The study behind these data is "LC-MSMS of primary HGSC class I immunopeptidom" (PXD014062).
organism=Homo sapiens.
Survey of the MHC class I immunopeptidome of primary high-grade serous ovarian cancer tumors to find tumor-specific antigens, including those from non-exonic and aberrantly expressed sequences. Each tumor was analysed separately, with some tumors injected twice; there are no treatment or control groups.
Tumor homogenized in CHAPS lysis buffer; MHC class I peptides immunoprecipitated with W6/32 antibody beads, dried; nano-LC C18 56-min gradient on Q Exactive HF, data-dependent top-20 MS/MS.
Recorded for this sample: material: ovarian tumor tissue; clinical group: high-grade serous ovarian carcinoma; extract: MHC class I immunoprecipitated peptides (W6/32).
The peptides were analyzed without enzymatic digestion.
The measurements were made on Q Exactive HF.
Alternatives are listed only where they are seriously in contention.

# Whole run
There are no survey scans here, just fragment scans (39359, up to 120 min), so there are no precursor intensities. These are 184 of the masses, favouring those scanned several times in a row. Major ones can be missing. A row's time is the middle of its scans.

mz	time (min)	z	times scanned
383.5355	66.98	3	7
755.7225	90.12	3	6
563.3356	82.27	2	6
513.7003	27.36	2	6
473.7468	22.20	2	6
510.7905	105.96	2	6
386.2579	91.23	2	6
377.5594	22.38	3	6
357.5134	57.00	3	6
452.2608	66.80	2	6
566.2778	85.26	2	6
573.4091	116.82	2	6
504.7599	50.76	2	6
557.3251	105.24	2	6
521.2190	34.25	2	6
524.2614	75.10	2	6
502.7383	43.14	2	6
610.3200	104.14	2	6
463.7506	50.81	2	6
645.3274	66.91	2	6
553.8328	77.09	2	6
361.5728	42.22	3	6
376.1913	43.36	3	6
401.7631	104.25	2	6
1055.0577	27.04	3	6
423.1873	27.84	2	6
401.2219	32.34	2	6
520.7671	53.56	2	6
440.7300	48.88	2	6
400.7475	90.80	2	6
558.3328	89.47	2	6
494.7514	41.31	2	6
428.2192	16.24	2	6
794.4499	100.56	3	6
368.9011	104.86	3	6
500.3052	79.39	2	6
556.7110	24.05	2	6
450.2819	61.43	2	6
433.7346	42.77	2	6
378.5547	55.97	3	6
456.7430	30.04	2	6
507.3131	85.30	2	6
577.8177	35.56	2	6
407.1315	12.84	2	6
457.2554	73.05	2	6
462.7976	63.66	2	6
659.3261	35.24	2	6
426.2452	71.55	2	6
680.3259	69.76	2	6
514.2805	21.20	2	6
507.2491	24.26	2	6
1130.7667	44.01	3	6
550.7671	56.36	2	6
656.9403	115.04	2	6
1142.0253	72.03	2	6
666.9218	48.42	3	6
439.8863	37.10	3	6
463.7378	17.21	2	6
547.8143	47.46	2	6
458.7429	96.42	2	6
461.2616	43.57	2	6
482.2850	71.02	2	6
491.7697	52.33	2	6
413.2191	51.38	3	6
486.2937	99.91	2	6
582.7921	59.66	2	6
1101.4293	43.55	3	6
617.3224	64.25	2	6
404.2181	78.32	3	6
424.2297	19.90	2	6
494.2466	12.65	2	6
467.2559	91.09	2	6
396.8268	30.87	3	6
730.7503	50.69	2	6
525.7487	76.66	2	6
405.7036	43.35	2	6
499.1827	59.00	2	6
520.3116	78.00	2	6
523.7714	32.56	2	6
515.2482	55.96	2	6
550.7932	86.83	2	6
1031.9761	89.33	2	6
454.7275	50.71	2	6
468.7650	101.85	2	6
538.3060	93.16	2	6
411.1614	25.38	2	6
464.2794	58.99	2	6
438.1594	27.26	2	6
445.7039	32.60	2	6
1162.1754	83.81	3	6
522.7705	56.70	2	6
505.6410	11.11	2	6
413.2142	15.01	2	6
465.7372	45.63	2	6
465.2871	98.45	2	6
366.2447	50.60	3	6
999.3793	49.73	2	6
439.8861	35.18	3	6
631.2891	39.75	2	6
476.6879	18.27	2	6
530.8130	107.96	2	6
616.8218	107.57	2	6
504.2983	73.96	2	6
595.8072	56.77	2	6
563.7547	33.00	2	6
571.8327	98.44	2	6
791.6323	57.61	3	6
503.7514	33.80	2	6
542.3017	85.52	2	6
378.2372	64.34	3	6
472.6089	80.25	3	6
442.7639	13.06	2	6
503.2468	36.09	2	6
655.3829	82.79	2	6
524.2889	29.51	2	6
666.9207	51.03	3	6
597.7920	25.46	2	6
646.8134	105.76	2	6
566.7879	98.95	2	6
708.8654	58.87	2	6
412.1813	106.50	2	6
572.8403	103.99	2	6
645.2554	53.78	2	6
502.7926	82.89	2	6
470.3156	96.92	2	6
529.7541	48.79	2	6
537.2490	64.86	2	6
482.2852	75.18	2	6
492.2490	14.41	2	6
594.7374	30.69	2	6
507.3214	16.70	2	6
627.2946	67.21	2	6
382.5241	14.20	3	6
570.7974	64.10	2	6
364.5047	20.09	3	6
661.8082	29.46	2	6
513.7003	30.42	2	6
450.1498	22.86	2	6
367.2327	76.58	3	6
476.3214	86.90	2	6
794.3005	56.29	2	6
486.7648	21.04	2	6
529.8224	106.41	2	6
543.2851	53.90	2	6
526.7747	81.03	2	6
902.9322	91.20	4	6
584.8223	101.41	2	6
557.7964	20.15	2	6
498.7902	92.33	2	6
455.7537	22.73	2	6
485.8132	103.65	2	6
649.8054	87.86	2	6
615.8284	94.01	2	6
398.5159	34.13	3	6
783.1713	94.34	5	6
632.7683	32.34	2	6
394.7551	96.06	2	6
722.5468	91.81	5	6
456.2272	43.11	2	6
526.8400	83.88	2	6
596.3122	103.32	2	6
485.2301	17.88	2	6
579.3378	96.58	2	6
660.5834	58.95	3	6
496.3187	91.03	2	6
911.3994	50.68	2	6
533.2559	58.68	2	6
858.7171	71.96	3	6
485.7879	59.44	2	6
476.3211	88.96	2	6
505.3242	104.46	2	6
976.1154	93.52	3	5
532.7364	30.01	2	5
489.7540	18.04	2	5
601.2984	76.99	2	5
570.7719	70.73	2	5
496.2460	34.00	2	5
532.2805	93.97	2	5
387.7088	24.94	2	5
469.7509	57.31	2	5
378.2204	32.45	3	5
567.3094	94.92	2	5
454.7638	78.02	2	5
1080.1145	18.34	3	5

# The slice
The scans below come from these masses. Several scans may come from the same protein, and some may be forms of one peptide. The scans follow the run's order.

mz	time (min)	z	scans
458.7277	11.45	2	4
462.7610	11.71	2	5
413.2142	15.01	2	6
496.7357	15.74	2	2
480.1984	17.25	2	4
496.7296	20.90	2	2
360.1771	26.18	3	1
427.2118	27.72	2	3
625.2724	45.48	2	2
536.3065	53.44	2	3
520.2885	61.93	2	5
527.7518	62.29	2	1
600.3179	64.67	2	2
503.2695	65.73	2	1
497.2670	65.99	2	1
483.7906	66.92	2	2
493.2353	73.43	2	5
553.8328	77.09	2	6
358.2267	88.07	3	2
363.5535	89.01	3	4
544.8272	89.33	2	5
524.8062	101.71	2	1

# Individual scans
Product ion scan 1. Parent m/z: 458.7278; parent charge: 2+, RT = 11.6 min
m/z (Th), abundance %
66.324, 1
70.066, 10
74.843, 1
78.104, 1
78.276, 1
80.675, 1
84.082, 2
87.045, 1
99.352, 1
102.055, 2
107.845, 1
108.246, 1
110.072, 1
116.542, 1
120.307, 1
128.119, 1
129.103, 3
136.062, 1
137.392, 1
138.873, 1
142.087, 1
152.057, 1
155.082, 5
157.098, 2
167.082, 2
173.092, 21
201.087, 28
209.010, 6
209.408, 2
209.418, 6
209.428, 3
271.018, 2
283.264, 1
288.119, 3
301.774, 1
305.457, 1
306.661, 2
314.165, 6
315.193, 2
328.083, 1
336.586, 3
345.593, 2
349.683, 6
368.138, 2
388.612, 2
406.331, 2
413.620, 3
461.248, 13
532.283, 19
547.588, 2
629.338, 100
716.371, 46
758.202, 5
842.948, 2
Fragment assignments: 461.248: y4, 532.283: y5 +A, 629.338: y6 +P, 716.371: y7 +S, 201.087: b2 +AE, 288.119: b3 +S, 306.661: y6-NH3^2+, 349.683: y7-H2O^2+, 173.092: a2, 70.066: immonium P, 102.055: immonium E
Best candidate: AESPASRQA
Conf.: 99%
Protein: Transcriptional repressor p66-alpha (GATAD2A, Q86YP4)

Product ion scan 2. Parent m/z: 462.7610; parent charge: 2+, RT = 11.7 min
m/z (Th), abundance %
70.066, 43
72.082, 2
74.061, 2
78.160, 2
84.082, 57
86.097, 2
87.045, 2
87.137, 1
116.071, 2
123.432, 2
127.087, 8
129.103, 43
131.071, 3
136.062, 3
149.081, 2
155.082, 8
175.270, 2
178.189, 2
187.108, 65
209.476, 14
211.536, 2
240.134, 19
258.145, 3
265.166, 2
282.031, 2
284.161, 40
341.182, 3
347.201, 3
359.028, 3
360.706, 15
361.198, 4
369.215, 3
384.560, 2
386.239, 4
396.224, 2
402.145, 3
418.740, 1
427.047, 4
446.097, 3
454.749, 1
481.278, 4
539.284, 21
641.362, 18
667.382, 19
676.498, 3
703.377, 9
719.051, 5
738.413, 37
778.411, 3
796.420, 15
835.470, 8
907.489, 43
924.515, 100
Fragment assignments: 187.108: y2 +PA, 284.161: y3 +P, 341.182: y4 +G, 539.284: y6 +PT, 667.382: y7 +K, 796.420: y8 +E, 258.145: b2 +KE, 386.239: b3 +K, 641.362: b6 +PTG, 738.413: b7 +P, 835.470: b8 +P, 778.411: y8-H2O, 240.134: b2-H2O, 369.215: b3-NH3, 360.706: b7-H2O^2+, 361.198: b7-NH3^2+, 924.515: precursor, 127.087: int GP-CO, 155.082: int GP, 70.066: immonium P, 74.061: immonium T, 84.082: immonium K-NH3
Best candidate: KEKPTGPPA
Conf.: 99%
Protein: Allograft inflammatory factor 1 (AIF1, P55008)

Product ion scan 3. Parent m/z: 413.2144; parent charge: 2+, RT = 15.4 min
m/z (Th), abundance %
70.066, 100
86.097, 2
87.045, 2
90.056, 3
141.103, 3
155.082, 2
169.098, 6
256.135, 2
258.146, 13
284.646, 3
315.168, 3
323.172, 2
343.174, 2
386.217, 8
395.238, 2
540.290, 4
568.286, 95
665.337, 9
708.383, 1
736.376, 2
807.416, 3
Fragment assignments: 90.056: y1 +A, 258.146: y3 +PA, 315.168: y4 +G, 343.174: b3 +REG, 256.135: b5^2+ +AP, 568.286: b6 +G, 284.646: b6^2+, 665.337: b7 +P, 736.376: b8 +A, 540.290: a6, 708.383: a8, 141.103: int AP-CO, 155.082: int PG, 169.098: int AP, 323.172: int APGP, 70.066: immonium P
Best candidate: REGAPGPAA
Conf.: 99%
Protein: Krueppel-like factor 2 (KLF2, Q9Y5W3)

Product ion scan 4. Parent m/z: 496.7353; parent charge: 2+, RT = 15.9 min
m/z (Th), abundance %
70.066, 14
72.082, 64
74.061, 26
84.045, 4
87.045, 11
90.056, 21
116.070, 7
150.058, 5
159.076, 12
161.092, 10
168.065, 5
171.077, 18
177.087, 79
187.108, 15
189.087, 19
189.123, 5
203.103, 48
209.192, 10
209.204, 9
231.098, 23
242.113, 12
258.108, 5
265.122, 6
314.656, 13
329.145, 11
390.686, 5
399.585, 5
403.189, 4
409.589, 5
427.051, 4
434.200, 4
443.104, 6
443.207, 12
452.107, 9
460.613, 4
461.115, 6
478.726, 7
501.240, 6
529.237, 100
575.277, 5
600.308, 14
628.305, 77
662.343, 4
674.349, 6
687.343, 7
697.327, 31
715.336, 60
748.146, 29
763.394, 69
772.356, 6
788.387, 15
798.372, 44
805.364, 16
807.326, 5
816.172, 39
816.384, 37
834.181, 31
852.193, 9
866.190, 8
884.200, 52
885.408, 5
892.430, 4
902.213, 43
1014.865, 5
Fragment assignments: 90.056: y1 +A, 177.087: y2 +S, 529.237: b4, 265.122: b4^2+, 628.305: b5 +V, 314.656: b5^2+, 715.336: b6 +S, 816.384: b7 +T, 159.076: y2-H2O, 697.327: b6-H2O, 798.372: b7-H2O, 885.408: b8-H2O, 443.207: b8-H2O^2+, 501.240: a4, 600.308: a5, 687.343: a6, 788.387: a7, 161.092: int ST-CO, 171.077: int ST-H2O, 187.108: int VS, 189.087: int ST, 72.082: immonium V, 74.061: immonium T, 84.045: immonium E-H2O
Best candidate: RENEVSTSA
Conf.: 99%
Protein: Chromodomain-helicase-DNA-binding protein 2 (CHD2, O14647)

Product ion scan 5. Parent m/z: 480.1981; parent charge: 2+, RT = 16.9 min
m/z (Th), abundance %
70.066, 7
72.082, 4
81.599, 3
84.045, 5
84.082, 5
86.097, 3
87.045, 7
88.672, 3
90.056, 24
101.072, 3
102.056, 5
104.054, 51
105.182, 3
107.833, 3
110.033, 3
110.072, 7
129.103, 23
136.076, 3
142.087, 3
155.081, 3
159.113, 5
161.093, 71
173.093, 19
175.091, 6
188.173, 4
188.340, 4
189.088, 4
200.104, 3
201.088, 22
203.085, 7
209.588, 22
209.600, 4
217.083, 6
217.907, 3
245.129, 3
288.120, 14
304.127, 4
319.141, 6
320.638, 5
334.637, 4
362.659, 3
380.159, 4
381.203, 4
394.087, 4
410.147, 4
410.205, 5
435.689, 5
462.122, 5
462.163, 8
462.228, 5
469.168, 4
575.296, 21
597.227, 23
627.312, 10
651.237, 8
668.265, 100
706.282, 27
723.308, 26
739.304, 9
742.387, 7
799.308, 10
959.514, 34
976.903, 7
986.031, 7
Fragment assignments: 90.056: y1 +A, 161.093: y2 +A, 217.083: b2 +SE, 469.168: b4 +HD, 597.227: b5 +Q, 668.265: b6 +A, 334.637: b6^2+, 799.308: b7 +M, 651.237: b6-NH3, 189.088: a2, 175.091: int AM-CO, 200.104: int QA, 203.085: int AM, 84.045: immonium E-H2O, 101.072: immonium Q, 102.056: immonium E, 104.054: immonium M, 110.072: immonium H
Best candidate: SEHDQAMAA
Conf.: 99%
Protein: Cell division cycle protein 16 homolog (CDC16, Q13042)

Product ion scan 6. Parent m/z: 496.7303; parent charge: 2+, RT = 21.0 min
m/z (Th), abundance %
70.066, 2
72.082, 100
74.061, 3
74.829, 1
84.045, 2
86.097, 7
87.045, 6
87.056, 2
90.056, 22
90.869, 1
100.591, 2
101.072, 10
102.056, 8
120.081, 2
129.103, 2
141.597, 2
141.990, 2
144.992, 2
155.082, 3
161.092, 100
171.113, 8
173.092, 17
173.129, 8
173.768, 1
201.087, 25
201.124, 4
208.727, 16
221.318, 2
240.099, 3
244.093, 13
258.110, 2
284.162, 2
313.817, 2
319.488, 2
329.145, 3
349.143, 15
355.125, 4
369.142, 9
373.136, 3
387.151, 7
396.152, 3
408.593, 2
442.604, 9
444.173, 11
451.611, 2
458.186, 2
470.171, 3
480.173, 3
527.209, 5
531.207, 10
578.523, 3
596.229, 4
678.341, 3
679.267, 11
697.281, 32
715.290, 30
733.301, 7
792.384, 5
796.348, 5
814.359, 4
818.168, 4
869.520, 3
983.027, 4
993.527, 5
Fragment assignments: 90.056: y1 +A, 161.092: y2 +A, 792.384: y8, 201.087: b2 +AE, 329.145: b3 +Q, 444.173: b4 +D, 531.207: b5 +S, 733.301: b7 +TT, 715.290: b7-H2O, 814.359: b8-H2O, 173.092: a2, 171.113: int VA, 173.129: int TV-CO, 201.124: int TV, 240.099: int EQ-H2O, 244.093: int QD, 258.110: int EQ, 355.125: int EQD-H2O, 373.136: int EQD, 72.082: immonium V, 74.061: immonium T, 84.045: immonium E-H2O, 101.072: immonium Q, 102.056: immonium E
Best candidate: AEQDSTTVAA
Conf.: 99%
Protein: N(6)-adenosine-methyltransferase catalytic subunit METTL3 (METTL3, Q86U44)

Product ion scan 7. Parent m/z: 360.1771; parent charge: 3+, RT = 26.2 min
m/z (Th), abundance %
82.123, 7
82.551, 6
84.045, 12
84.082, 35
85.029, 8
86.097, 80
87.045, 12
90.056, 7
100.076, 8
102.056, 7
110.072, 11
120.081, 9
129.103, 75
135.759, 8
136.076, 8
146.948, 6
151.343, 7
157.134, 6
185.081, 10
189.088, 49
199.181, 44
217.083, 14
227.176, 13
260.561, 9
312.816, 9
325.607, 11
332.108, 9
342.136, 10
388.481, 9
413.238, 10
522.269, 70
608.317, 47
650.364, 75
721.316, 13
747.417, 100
Fragment assignments: 90.056: y1 +A, 522.269: y4 +FRE, 650.364: y5 +K, 747.417: y6 +P, 217.083: b2 +SE, 332.108: b3 +D, 189.088: a2, 84.045: immonium E-H2O, 84.082: immonium K-NH3, 102.056: immonium E, 120.081: immonium F
Best candidate: SEDPKFREA
Conf.: 99%
Protein: Vinculin (VCL, P18206)

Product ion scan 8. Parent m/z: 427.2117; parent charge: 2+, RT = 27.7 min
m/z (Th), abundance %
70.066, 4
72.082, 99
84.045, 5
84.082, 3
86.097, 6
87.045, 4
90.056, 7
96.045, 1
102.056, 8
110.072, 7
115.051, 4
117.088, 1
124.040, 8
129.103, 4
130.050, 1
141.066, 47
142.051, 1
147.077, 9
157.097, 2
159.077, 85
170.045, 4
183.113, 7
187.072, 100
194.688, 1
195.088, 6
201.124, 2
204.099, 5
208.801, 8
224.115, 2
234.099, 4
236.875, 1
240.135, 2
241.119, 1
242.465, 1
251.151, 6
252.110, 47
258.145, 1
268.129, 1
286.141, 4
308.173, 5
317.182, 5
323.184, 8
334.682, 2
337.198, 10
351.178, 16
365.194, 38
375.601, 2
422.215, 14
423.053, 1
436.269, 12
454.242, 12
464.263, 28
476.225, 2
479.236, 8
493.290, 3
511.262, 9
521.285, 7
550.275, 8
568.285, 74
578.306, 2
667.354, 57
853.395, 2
Fragment assignments: 90.056: y1 +A, 147.077: y2 +G, 204.099: y3 +G, 317.182: y4 +L, 454.242: y5 +H, 511.262: y6 +G, 568.285: y7 +G, 667.354: y8 +V, 187.072: b2 +GE, 286.141: b3 +V, 268.129: b3-H2O, 159.077: a2, 258.145: a3, 115.051: int GG, 129.103: int VG-CO, 157.097: int VG, 195.088: int GH, 251.151: int HL, 252.110: int GGH, 308.173: int GHL, 351.178: int VGGH, 365.194: int GGHL, 72.082: immonium V, 84.045: immonium E-H2O, 86.097: immonium L/I, 102.056: immonium E, 110.072: immonium H
Best candidate: GEVGGHLGGA
Conf.: 99%
Protein: Zinc finger and BTB domain-containing protein 7C (ZBTB7C, A1YPR0)

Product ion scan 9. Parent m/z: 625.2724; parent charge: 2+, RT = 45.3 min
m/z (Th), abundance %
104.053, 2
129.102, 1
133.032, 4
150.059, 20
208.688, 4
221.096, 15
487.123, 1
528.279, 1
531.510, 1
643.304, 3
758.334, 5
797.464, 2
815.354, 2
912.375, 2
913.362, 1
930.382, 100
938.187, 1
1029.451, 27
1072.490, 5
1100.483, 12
Fragment assignments: 150.059: y1 +M, 221.096: y2 +A, 528.279: b4, 643.304: b5 +D, 758.334: b6 +D, 815.354: b7 +G, 930.382: b8 +D, 1029.451: b9 +V, 1100.483: b10 +A, 912.375: b8-H2O, 913.362: b8-NH3, 1072.490: a10, 104.053: immonium M
Best candidate: RLEEDDGDVAM
Conf.: 99%
Protein: Nuclear RNA export factor 1 (NXF1, Q9UBU9)

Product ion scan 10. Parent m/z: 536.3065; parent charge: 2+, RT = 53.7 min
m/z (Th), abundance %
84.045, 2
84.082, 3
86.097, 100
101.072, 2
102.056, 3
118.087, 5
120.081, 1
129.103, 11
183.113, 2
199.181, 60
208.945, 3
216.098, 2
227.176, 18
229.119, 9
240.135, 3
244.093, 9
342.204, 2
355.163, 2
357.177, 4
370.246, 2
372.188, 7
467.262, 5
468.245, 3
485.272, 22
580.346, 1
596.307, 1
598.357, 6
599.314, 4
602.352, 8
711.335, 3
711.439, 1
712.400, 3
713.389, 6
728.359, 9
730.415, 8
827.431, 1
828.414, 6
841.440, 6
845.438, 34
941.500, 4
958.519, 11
Fragment assignments: 118.087: y1 +V, 602.352: y5, 730.415: y6 +Q, 845.438: y7 +D, 958.519: y8 +L, 227.176: b2 +IL, 342.204: b3 +D, 598.357: b5 +QK, 711.439: b6 +I, 229.119: y2-H2O, 712.400: y6-H2O, 713.389: y6-NH3, 827.431: y7-H2O, 828.414: y7-NH3, 941.500: y8-NH3, 580.346: b5-H2O, 199.181: a2, 216.098: int DQ-CO, 244.093: int DQ, 357.177: int LDQ, 370.246: int QKI, 372.188: int DQK, 485.272: int LDQK, 84.045: immonium E-H2O, 84.082: immonium K-NH3, 86.097: immonium L/I, 101.072: immonium Q, 102.056: immonium E
Best candidate: ILDQKINEV
Conf.: 99%
Protein: Ornithine decarboxylase (ODC1, P11926)

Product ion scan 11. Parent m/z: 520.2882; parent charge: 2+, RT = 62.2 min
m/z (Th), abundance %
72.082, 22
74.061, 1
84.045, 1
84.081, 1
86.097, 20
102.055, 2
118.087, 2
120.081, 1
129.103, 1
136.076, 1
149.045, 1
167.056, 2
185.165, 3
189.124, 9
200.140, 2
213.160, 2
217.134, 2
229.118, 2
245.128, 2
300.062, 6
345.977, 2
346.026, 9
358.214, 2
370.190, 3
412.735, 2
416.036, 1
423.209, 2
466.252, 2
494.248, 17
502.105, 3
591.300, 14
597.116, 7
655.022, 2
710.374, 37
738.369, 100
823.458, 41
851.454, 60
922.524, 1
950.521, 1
Fragment assignments: 189.124: y2 +VA, 423.209: b3 +REH, 494.248: b4 +A, 591.300: b5 +P, 738.369: b6 +F, 851.454: b7 +L, 950.521: b8 +V, 466.252: a4, 710.374: a6, 823.458: a7, 922.524: a8, 185.165: int LV-CO, 213.160: int LV, 217.134: int PF-CO, 245.128: int PF, 358.214: int PFL, 72.082: immonium V, 84.045: immonium E-H2O, 86.097: immonium L/I, 102.055: immonium E, 120.081: immonium F
Best candidate: REHAPFLVA
Conf.: 99%
Protein: Patatin-like phospholipase domain-containing protein 2 (PNPLA2, Q96AD5)

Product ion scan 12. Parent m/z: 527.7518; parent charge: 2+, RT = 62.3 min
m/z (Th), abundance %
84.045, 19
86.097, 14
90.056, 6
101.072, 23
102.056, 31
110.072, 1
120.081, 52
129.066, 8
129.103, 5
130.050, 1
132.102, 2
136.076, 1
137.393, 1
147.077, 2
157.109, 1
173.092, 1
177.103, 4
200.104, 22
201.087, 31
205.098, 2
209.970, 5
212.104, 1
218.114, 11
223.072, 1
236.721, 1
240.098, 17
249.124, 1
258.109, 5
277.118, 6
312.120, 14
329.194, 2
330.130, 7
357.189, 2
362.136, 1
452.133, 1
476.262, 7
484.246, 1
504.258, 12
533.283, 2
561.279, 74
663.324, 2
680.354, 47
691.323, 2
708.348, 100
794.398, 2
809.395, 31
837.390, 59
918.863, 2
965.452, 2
Fragment assignments: 90.056: y1 +A, 218.114: y2 +Q, 357.189: b3 +REA, 504.258: b4 +F, 561.279: b5 +G, 708.348: b6 +F, 837.390: b7 +E, 965.452: b8 +Q, 200.104: y2-H2O, 201.087: y2-NH3, 330.130: y3-NH3, 691.323: b6-NH3, 329.194: a3, 476.262: a4, 533.283: a5, 680.354: a6, 809.395: a7, 177.103: int FG-CO, 205.098: int FG, 240.098: int EQ-H2O, 249.124: int FE-CO, 258.109: int EQ, 277.118: int FE, 84.045: immonium E-H2O, 101.072: immonium Q, 102.056: immonium E, 120.081: immonium F
Best candidate: REAFGFEQA
Conf.: 99%
Protein: Lysine-specific demethylase 5A (KDM5A, P29375)

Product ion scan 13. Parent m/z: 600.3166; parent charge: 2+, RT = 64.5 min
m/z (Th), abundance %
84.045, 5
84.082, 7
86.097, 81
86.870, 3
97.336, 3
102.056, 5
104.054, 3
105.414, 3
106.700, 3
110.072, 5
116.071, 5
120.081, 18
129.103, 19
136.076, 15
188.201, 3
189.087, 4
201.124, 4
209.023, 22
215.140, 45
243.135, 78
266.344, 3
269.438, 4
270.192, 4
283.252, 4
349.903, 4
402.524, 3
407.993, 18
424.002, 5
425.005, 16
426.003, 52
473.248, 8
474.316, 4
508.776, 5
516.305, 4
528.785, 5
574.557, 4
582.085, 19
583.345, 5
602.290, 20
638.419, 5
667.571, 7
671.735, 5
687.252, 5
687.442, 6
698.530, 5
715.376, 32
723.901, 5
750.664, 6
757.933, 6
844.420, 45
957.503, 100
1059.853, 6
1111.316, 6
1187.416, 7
Fragment assignments: 116.071: y1 +P, 473.248: y4 +NSR, 602.290: y5 +E, 715.376: y6 +L, 844.420: y7 +E, 957.503: y8 +I, 243.135: b2 +IE, 215.140: a2, 84.045: immonium E-H2O, 86.097: immonium L/I, 102.056: immonium E
Best candidate: IEIELENSRP
Conf.: 98%
Protein: Transcription factor IIIB 90 kDa subunit (BRF1, Q92994)

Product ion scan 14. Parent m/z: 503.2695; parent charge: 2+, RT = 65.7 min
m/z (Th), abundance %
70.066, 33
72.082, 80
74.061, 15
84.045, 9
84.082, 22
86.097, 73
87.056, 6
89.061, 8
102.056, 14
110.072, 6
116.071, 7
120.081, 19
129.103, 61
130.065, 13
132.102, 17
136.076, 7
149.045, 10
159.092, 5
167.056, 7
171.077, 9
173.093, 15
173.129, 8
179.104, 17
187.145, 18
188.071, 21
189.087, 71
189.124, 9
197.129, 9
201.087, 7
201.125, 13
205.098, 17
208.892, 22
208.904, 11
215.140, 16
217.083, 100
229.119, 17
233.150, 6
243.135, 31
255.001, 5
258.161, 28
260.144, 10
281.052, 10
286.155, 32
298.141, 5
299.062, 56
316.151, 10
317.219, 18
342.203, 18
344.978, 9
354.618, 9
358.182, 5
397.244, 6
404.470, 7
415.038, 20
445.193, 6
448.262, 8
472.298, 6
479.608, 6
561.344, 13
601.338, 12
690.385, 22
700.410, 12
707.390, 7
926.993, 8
Fragment assignments: 189.124: y2 +VA, 317.219: y3 +K, 448.262: y4 +M, 561.344: y5 +L, 690.385: y6 +E, 217.083: b2 +SE, 316.151: b3 +V, 445.193: b4 +E, 298.141: b3-H2O, 189.087: a2, 342.203: int VEL, 472.298: int LMKV, 72.082: immonium V, 84.045: immonium E-H2O, 84.082: immonium K-NH3, 86.097: immonium L/I, 102.056: immonium E
Best candidate: SEVELMKVA
Conf.: 99%
Protein: Ornithine decarboxylase (ODC1, P11926)

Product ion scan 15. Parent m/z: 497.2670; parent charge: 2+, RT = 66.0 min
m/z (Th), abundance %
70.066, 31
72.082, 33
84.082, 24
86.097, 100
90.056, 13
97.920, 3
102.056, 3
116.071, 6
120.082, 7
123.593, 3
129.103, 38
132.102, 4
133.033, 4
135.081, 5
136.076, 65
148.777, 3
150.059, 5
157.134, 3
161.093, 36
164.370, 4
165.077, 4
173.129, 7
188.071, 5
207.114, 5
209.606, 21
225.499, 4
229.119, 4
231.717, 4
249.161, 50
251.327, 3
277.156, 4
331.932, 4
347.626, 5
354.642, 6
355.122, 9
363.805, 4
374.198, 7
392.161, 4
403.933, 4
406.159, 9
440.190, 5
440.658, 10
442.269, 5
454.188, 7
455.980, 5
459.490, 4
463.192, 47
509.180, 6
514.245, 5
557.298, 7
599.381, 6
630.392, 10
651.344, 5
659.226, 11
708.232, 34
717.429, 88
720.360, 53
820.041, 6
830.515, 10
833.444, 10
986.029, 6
Fragment assignments: 90.056: y1 +A, 161.093: y2 +A, 442.269: b4, 557.298: b5 +D, 720.360: b6 +Y, 833.444: b7 +L, 84.082: immonium K-NH3, 86.097: immonium L/I, 102.056: immonium E, 136.076: immonium Y
Best candidate: KEIADYLAA
Conf.: 99%
Protein: IST1 homolog (IST1, P53990)

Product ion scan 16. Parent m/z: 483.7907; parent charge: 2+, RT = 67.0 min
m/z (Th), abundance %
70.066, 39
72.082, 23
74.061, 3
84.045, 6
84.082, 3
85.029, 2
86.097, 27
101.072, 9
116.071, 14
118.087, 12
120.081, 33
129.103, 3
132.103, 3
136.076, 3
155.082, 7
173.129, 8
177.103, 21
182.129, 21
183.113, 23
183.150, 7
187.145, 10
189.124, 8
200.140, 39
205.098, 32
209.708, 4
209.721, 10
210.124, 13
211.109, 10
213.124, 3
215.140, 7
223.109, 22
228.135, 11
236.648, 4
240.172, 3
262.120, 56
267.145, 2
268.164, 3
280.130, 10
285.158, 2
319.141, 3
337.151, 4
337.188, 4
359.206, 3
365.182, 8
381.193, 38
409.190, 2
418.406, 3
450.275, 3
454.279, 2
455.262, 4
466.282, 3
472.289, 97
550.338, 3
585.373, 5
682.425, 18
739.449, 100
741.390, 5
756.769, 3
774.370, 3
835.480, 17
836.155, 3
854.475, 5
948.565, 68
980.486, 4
Fragment assignments: 132.103: y1 +L, 472.289: y4 +PSR, 236.648: y4^2+, 585.373: y5 +L, 682.425: y6 +P, 739.449: y7 +G, 228.135: b2 +QV, 285.158: b3 +G, 835.480: b8, 454.279: y4-H2O, 455.262: y4-NH3, 210.124: b2-H2O, 211.109: b2-NH3, 267.145: b3-H2O, 365.182: b4-NH3, 101.072: a1, 200.140: a2, 155.082: int GP, 268.164: int GPL, 70.066: immonium P, 72.082: immonium V, 84.045: immonium Q-NH3, 86.097: immonium L/I
Best candidate: QVGPLPSRL
Conf.: 99%
Protein: Beta-glucuronidase (GUSB, P08236)

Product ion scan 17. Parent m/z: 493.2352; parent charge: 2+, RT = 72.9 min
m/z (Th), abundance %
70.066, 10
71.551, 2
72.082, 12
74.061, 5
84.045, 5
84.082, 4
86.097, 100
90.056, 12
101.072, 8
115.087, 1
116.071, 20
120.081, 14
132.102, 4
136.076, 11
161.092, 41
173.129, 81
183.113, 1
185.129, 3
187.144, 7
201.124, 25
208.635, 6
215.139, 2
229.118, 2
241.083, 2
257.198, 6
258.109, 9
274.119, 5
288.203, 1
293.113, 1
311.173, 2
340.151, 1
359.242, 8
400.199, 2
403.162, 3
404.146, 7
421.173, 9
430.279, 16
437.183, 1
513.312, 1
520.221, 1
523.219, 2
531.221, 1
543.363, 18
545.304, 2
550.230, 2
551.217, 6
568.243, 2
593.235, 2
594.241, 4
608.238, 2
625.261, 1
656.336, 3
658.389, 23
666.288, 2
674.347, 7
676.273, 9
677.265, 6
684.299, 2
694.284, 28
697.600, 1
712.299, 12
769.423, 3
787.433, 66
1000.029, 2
Fragment assignments: 90.056: y1 +A, 161.092: y2 +A, 258.109: b2 +QE, 421.173: b3 +Y, 568.243: b4 +F, 625.261: b5 +G, 712.299: b6 +S, 241.083: b2-NH3, 403.162: b3-H2O, 404.146: b3-NH3, 550.230: b4-H2O, 551.217: b4-NH3, 608.238: b5-NH3, 694.284: b6-H2O, 101.072: a1, 684.299: a6, 173.129: int SL-CO, 183.113: int SL-H2O, 185.129: int LA, 201.124: int SL, 293.113: int EY, 84.045: immonium E-H2O, 86.097: immonium L/I, 120.081: immonium F, 136.076: immonium Y
Best candidate: QEYFGSLAA
Conf.: 99%
Protein: Inosine triphosphate pyrophosphatase (ITPA, Q9BY32)

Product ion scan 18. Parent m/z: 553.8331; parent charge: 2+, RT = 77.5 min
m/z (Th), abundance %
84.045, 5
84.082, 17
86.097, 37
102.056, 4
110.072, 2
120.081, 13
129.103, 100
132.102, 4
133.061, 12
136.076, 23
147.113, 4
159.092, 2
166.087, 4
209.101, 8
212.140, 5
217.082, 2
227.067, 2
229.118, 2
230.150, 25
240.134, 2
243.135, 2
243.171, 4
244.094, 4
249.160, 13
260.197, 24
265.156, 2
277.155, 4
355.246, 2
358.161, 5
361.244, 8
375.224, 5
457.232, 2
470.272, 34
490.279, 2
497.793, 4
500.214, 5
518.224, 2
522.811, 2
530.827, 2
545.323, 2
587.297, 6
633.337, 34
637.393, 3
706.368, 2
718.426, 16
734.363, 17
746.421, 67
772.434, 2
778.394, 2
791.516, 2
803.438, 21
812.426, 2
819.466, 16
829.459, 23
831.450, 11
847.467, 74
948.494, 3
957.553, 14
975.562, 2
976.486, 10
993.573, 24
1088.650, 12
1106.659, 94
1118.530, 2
Fragment assignments: 132.102: y1 +L, 260.197: y2 +K, 361.244: y3 +T, 637.393: y5 +YL, 355.246: b3 +RVV, 470.272: b4 +D, 633.337: b5 +Y, 746.421: b6 +L, 847.467: b7 +T, 975.562: b8 +K, 243.171: y2-NH3, 829.459: b7-H2O, 957.553: b8-H2O, 718.426: a6, 545.323: precursor-NH3^2+, 1106.659: precursor, 212.140: int TK-H2O, 230.150: int TK, 249.160: int YL-CO, 277.155: int YL, 84.082: immonium K-NH3, 86.097: immonium L/I, 136.076: immonium Y
Best candidate: RVVDYLTKL
Conf.: 99%
Protein: 5'-nucleotidase domain-containing protein 1 (NT5DC1, Q5TFE4)

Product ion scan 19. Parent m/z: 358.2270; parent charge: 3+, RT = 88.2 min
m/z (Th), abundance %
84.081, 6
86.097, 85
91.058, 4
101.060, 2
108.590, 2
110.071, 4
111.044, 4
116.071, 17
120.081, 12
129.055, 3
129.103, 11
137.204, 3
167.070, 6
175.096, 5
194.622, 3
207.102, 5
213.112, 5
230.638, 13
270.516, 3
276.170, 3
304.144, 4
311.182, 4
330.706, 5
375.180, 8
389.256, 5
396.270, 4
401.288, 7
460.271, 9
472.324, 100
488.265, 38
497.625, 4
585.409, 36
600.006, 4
Fragment assignments: 401.288: y3 +RLL, 472.324: y4 +A, 585.409: y5 +L, 304.144: b2 +M[+15.9949]R, 375.180: b3 +A, 488.265: b4 +L, 311.182: b3-CH4SO, 460.271: a4, 86.097: immonium L/I
Best candidate: M[+15.9949]RALLARLL
Conf.: 99%
Protein: Urokinase-type plasminogen activator (PLAU, P00749)

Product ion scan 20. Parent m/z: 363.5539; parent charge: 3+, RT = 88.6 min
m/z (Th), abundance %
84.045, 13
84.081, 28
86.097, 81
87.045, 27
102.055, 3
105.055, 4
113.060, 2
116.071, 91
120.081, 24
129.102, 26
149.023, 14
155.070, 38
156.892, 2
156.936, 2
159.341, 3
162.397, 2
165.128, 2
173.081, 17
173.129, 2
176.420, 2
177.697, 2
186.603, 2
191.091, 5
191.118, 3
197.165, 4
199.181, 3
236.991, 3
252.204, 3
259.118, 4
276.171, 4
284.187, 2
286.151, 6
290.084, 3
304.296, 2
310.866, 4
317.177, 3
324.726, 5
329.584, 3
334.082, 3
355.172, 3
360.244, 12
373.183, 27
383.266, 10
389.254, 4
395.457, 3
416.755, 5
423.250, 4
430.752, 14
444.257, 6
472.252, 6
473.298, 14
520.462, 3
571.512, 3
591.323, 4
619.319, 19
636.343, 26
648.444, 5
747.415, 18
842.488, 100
Fragment assignments: 116.071: y1 +P, 286.151: b2 +RE, 373.183: b3 +S, 472.252: b4 +V, 619.319: b5 +F, 747.415: b6 +K, 430.752: b7^2+ +L, 355.172: b3-H2O, 842.488: b7-H2O, 444.257: a4, 591.323: a5, 276.171: int FK, 389.254: int FKL, 84.045: immonium E-H2O, 84.081: immonium K-NH3, 86.097: immonium L/I, 102.055: immonium E, 120.081: immonium F
Best candidate: RESVFKLLP
Conf.: 99%
Protein: Acidic leucine-rich nuclear phosphoprotein 32 family member B (ANP32B, Q92688)

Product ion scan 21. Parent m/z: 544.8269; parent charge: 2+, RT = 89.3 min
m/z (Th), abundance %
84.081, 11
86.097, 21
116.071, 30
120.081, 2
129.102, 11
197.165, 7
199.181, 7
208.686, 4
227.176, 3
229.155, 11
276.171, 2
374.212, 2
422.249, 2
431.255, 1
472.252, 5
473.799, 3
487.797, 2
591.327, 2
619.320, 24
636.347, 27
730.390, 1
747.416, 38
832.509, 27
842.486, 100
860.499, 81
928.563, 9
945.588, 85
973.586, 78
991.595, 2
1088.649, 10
Same neutral mass as scan 20, at another charge. Shared peaks include scan 20's b4, b5, b6 and y1.
Fragment assignments: 116.071: y1 +P, 229.155: y2 +L, 472.252: b4, 619.320: b5 +F, 747.416: b6 +K, 374.212: b6^2+, 860.499: b7 +L, 973.586: b8 +L, 730.390: b6-NH3, 842.486: b7-H2O, 591.327: a5, 832.509: a7, 945.588: a8, 1088.649: precursor, 199.181: int LL-CO, 227.176: int LL, 276.171: int FK, 84.081: immonium K-NH3, 86.097: immonium L/I, 120.081: immonium F
Best candidate: RESVFKLLP
Conf.: 99%
Protein: Acidic leucine-rich nuclear phosphoprotein 32 family member B (ANP32B, Q92688)

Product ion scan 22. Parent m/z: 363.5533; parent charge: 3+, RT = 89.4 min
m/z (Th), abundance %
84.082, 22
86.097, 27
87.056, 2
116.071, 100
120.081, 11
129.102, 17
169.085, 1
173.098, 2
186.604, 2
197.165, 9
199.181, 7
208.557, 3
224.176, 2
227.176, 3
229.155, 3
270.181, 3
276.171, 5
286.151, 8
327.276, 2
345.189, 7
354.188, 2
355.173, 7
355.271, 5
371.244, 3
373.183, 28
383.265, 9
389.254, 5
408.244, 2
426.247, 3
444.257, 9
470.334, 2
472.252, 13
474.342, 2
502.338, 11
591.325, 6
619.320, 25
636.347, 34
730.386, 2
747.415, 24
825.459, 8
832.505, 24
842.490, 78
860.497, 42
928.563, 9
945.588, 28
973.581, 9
Same neutral mass as scan 21, at another charge and at about the same time. Recurring here: that scan's b4, b5, b6, b7, b8, y1 and y2.
Fragment assignments: 116.071: y1 +P, 229.155: y2 +L, 470.334: y4 +KL, 286.151: b2 +RE, 373.183: b3 +S, 472.252: b4 +V, 619.320: b5 +F, 747.415: b6 +K, 860.497: b7 +L, 973.581: b8 +L, 355.173: b3-H2O, 730.386: b6-NH3, 842.490: b7-H2O, 345.189: a3, 444.257: a4, 591.325: a5, 832.505: a7, 945.588: a8, 199.181: int LL-CO, 227.176: int LL, 276.171: int FK, 355.271: int KLL, 389.254: int FKL, 502.338: int FKLL, 84.082: immonium K-NH3, 86.097: immonium L/I, 120.081: immonium F
Best candidate: RESVFKLLP
Conf.: 99%
Protein: Acidic leucine-rich nuclear phosphoprotein 32 family member B (ANP32B, Q92688)

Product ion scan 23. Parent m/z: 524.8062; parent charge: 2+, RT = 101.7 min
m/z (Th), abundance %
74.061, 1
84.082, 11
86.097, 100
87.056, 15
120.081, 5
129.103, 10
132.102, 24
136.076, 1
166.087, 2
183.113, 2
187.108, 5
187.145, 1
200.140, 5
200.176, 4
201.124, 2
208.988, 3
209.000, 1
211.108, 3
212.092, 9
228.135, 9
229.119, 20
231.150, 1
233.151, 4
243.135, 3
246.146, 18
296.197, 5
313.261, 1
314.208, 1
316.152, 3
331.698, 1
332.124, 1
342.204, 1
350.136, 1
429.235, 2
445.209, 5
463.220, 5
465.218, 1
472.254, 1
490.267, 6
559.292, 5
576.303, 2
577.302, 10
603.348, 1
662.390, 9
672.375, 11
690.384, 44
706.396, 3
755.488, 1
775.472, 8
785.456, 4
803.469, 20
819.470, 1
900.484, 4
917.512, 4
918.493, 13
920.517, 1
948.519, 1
Fragment assignments: 132.102: y1 +L, 246.146: y2 +N, 920.517: y8, 490.267: b4, 577.302: b5 +S, 690.384: b6 +L, 803.469: b7 +L, 917.512: b8 +N, 228.135: y2-H2O, 229.119: y2-NH3, 342.204: y3-NH3, 472.254: b4-H2O, 559.292: b5-H2O, 672.375: b6-H2O, 785.456: b7-H2O, 900.484: b8-NH3, 200.176: a2, 662.390: a6, 775.472: a7, 183.113: int SL-H2O, 201.124: int SL, 296.197: int SLL-H2O, 314.208: int SLL, 316.152: int DSL, 332.124: int FDS-H2O, 350.136: int FDS, 429.235: int DSLL, 463.220: int FDSL, 84.082: immonium K-NH3, 86.097: immonium L/I, 87.056: immonium N, 120.081: immonium F
Best candidate: KVFDSLLNL
Conf.: 99%
Protein: Claudin-1 (CLDN1, O95832)

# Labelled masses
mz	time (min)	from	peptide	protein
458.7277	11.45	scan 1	AESPASRQA	GATAD2A
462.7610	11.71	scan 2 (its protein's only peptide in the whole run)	KEKPTGPPA	AIF1 (rests on one peptide)
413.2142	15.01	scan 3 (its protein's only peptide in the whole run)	REGAPGPAA	KLF2 (rests on one peptide)
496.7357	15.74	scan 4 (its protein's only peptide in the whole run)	RENEVSTSA	CHD2 (rests on one peptide)
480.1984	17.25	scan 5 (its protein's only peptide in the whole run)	SEHDQAMAA	CDC16 (rests on one peptide)
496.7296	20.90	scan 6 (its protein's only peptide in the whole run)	AEQDSTTVAA	METTL3 (rests on one peptide)
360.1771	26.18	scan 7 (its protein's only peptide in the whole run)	SEDPKFREA	VCL (rests on one peptide)
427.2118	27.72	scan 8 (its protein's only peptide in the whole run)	GEVGGHLGGA	ZBTB7C (rests on one peptide)
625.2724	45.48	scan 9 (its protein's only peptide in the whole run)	RLEEDDGDVAM	NXF1 (rests on one peptide)
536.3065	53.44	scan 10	ILDQKINEV	ODC1
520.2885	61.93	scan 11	REHAPFLVA	PNPLA2
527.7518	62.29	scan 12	REAFGFEQA	KDM5A
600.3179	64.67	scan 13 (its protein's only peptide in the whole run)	IEIELENSRP	BRF1 (rests on one peptide)
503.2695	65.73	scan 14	SEVELMKVA	ODC1
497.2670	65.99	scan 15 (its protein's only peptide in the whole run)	KEIADYLAA	IST1 (rests on one peptide)
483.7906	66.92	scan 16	QVGPLPSRL	GUSB
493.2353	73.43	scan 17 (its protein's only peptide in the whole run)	QEYFGSLAA	ITPA (rests on one peptide)
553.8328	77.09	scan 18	RVVDYLTKL	NT5DC1
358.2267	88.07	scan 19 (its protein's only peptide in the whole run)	M[+15.9949]RALLARLL	PLAU (rests on one peptide)
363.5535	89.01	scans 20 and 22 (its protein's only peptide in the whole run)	RESVFKLLP	ANP32B (rests on one peptide)
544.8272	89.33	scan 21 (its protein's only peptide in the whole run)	RESVFKLLP	ANP32B (rests on one peptide)
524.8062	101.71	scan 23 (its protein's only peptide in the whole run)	KVFDSLLNL	CLDN1 (rests on one peptide)

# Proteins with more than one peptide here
- Scans 10 and 14: 2 peptides of Ornithine decarboxylase (ODC1, P11926). These scans cover residues 23-31 and 135-143 of its 461 residues.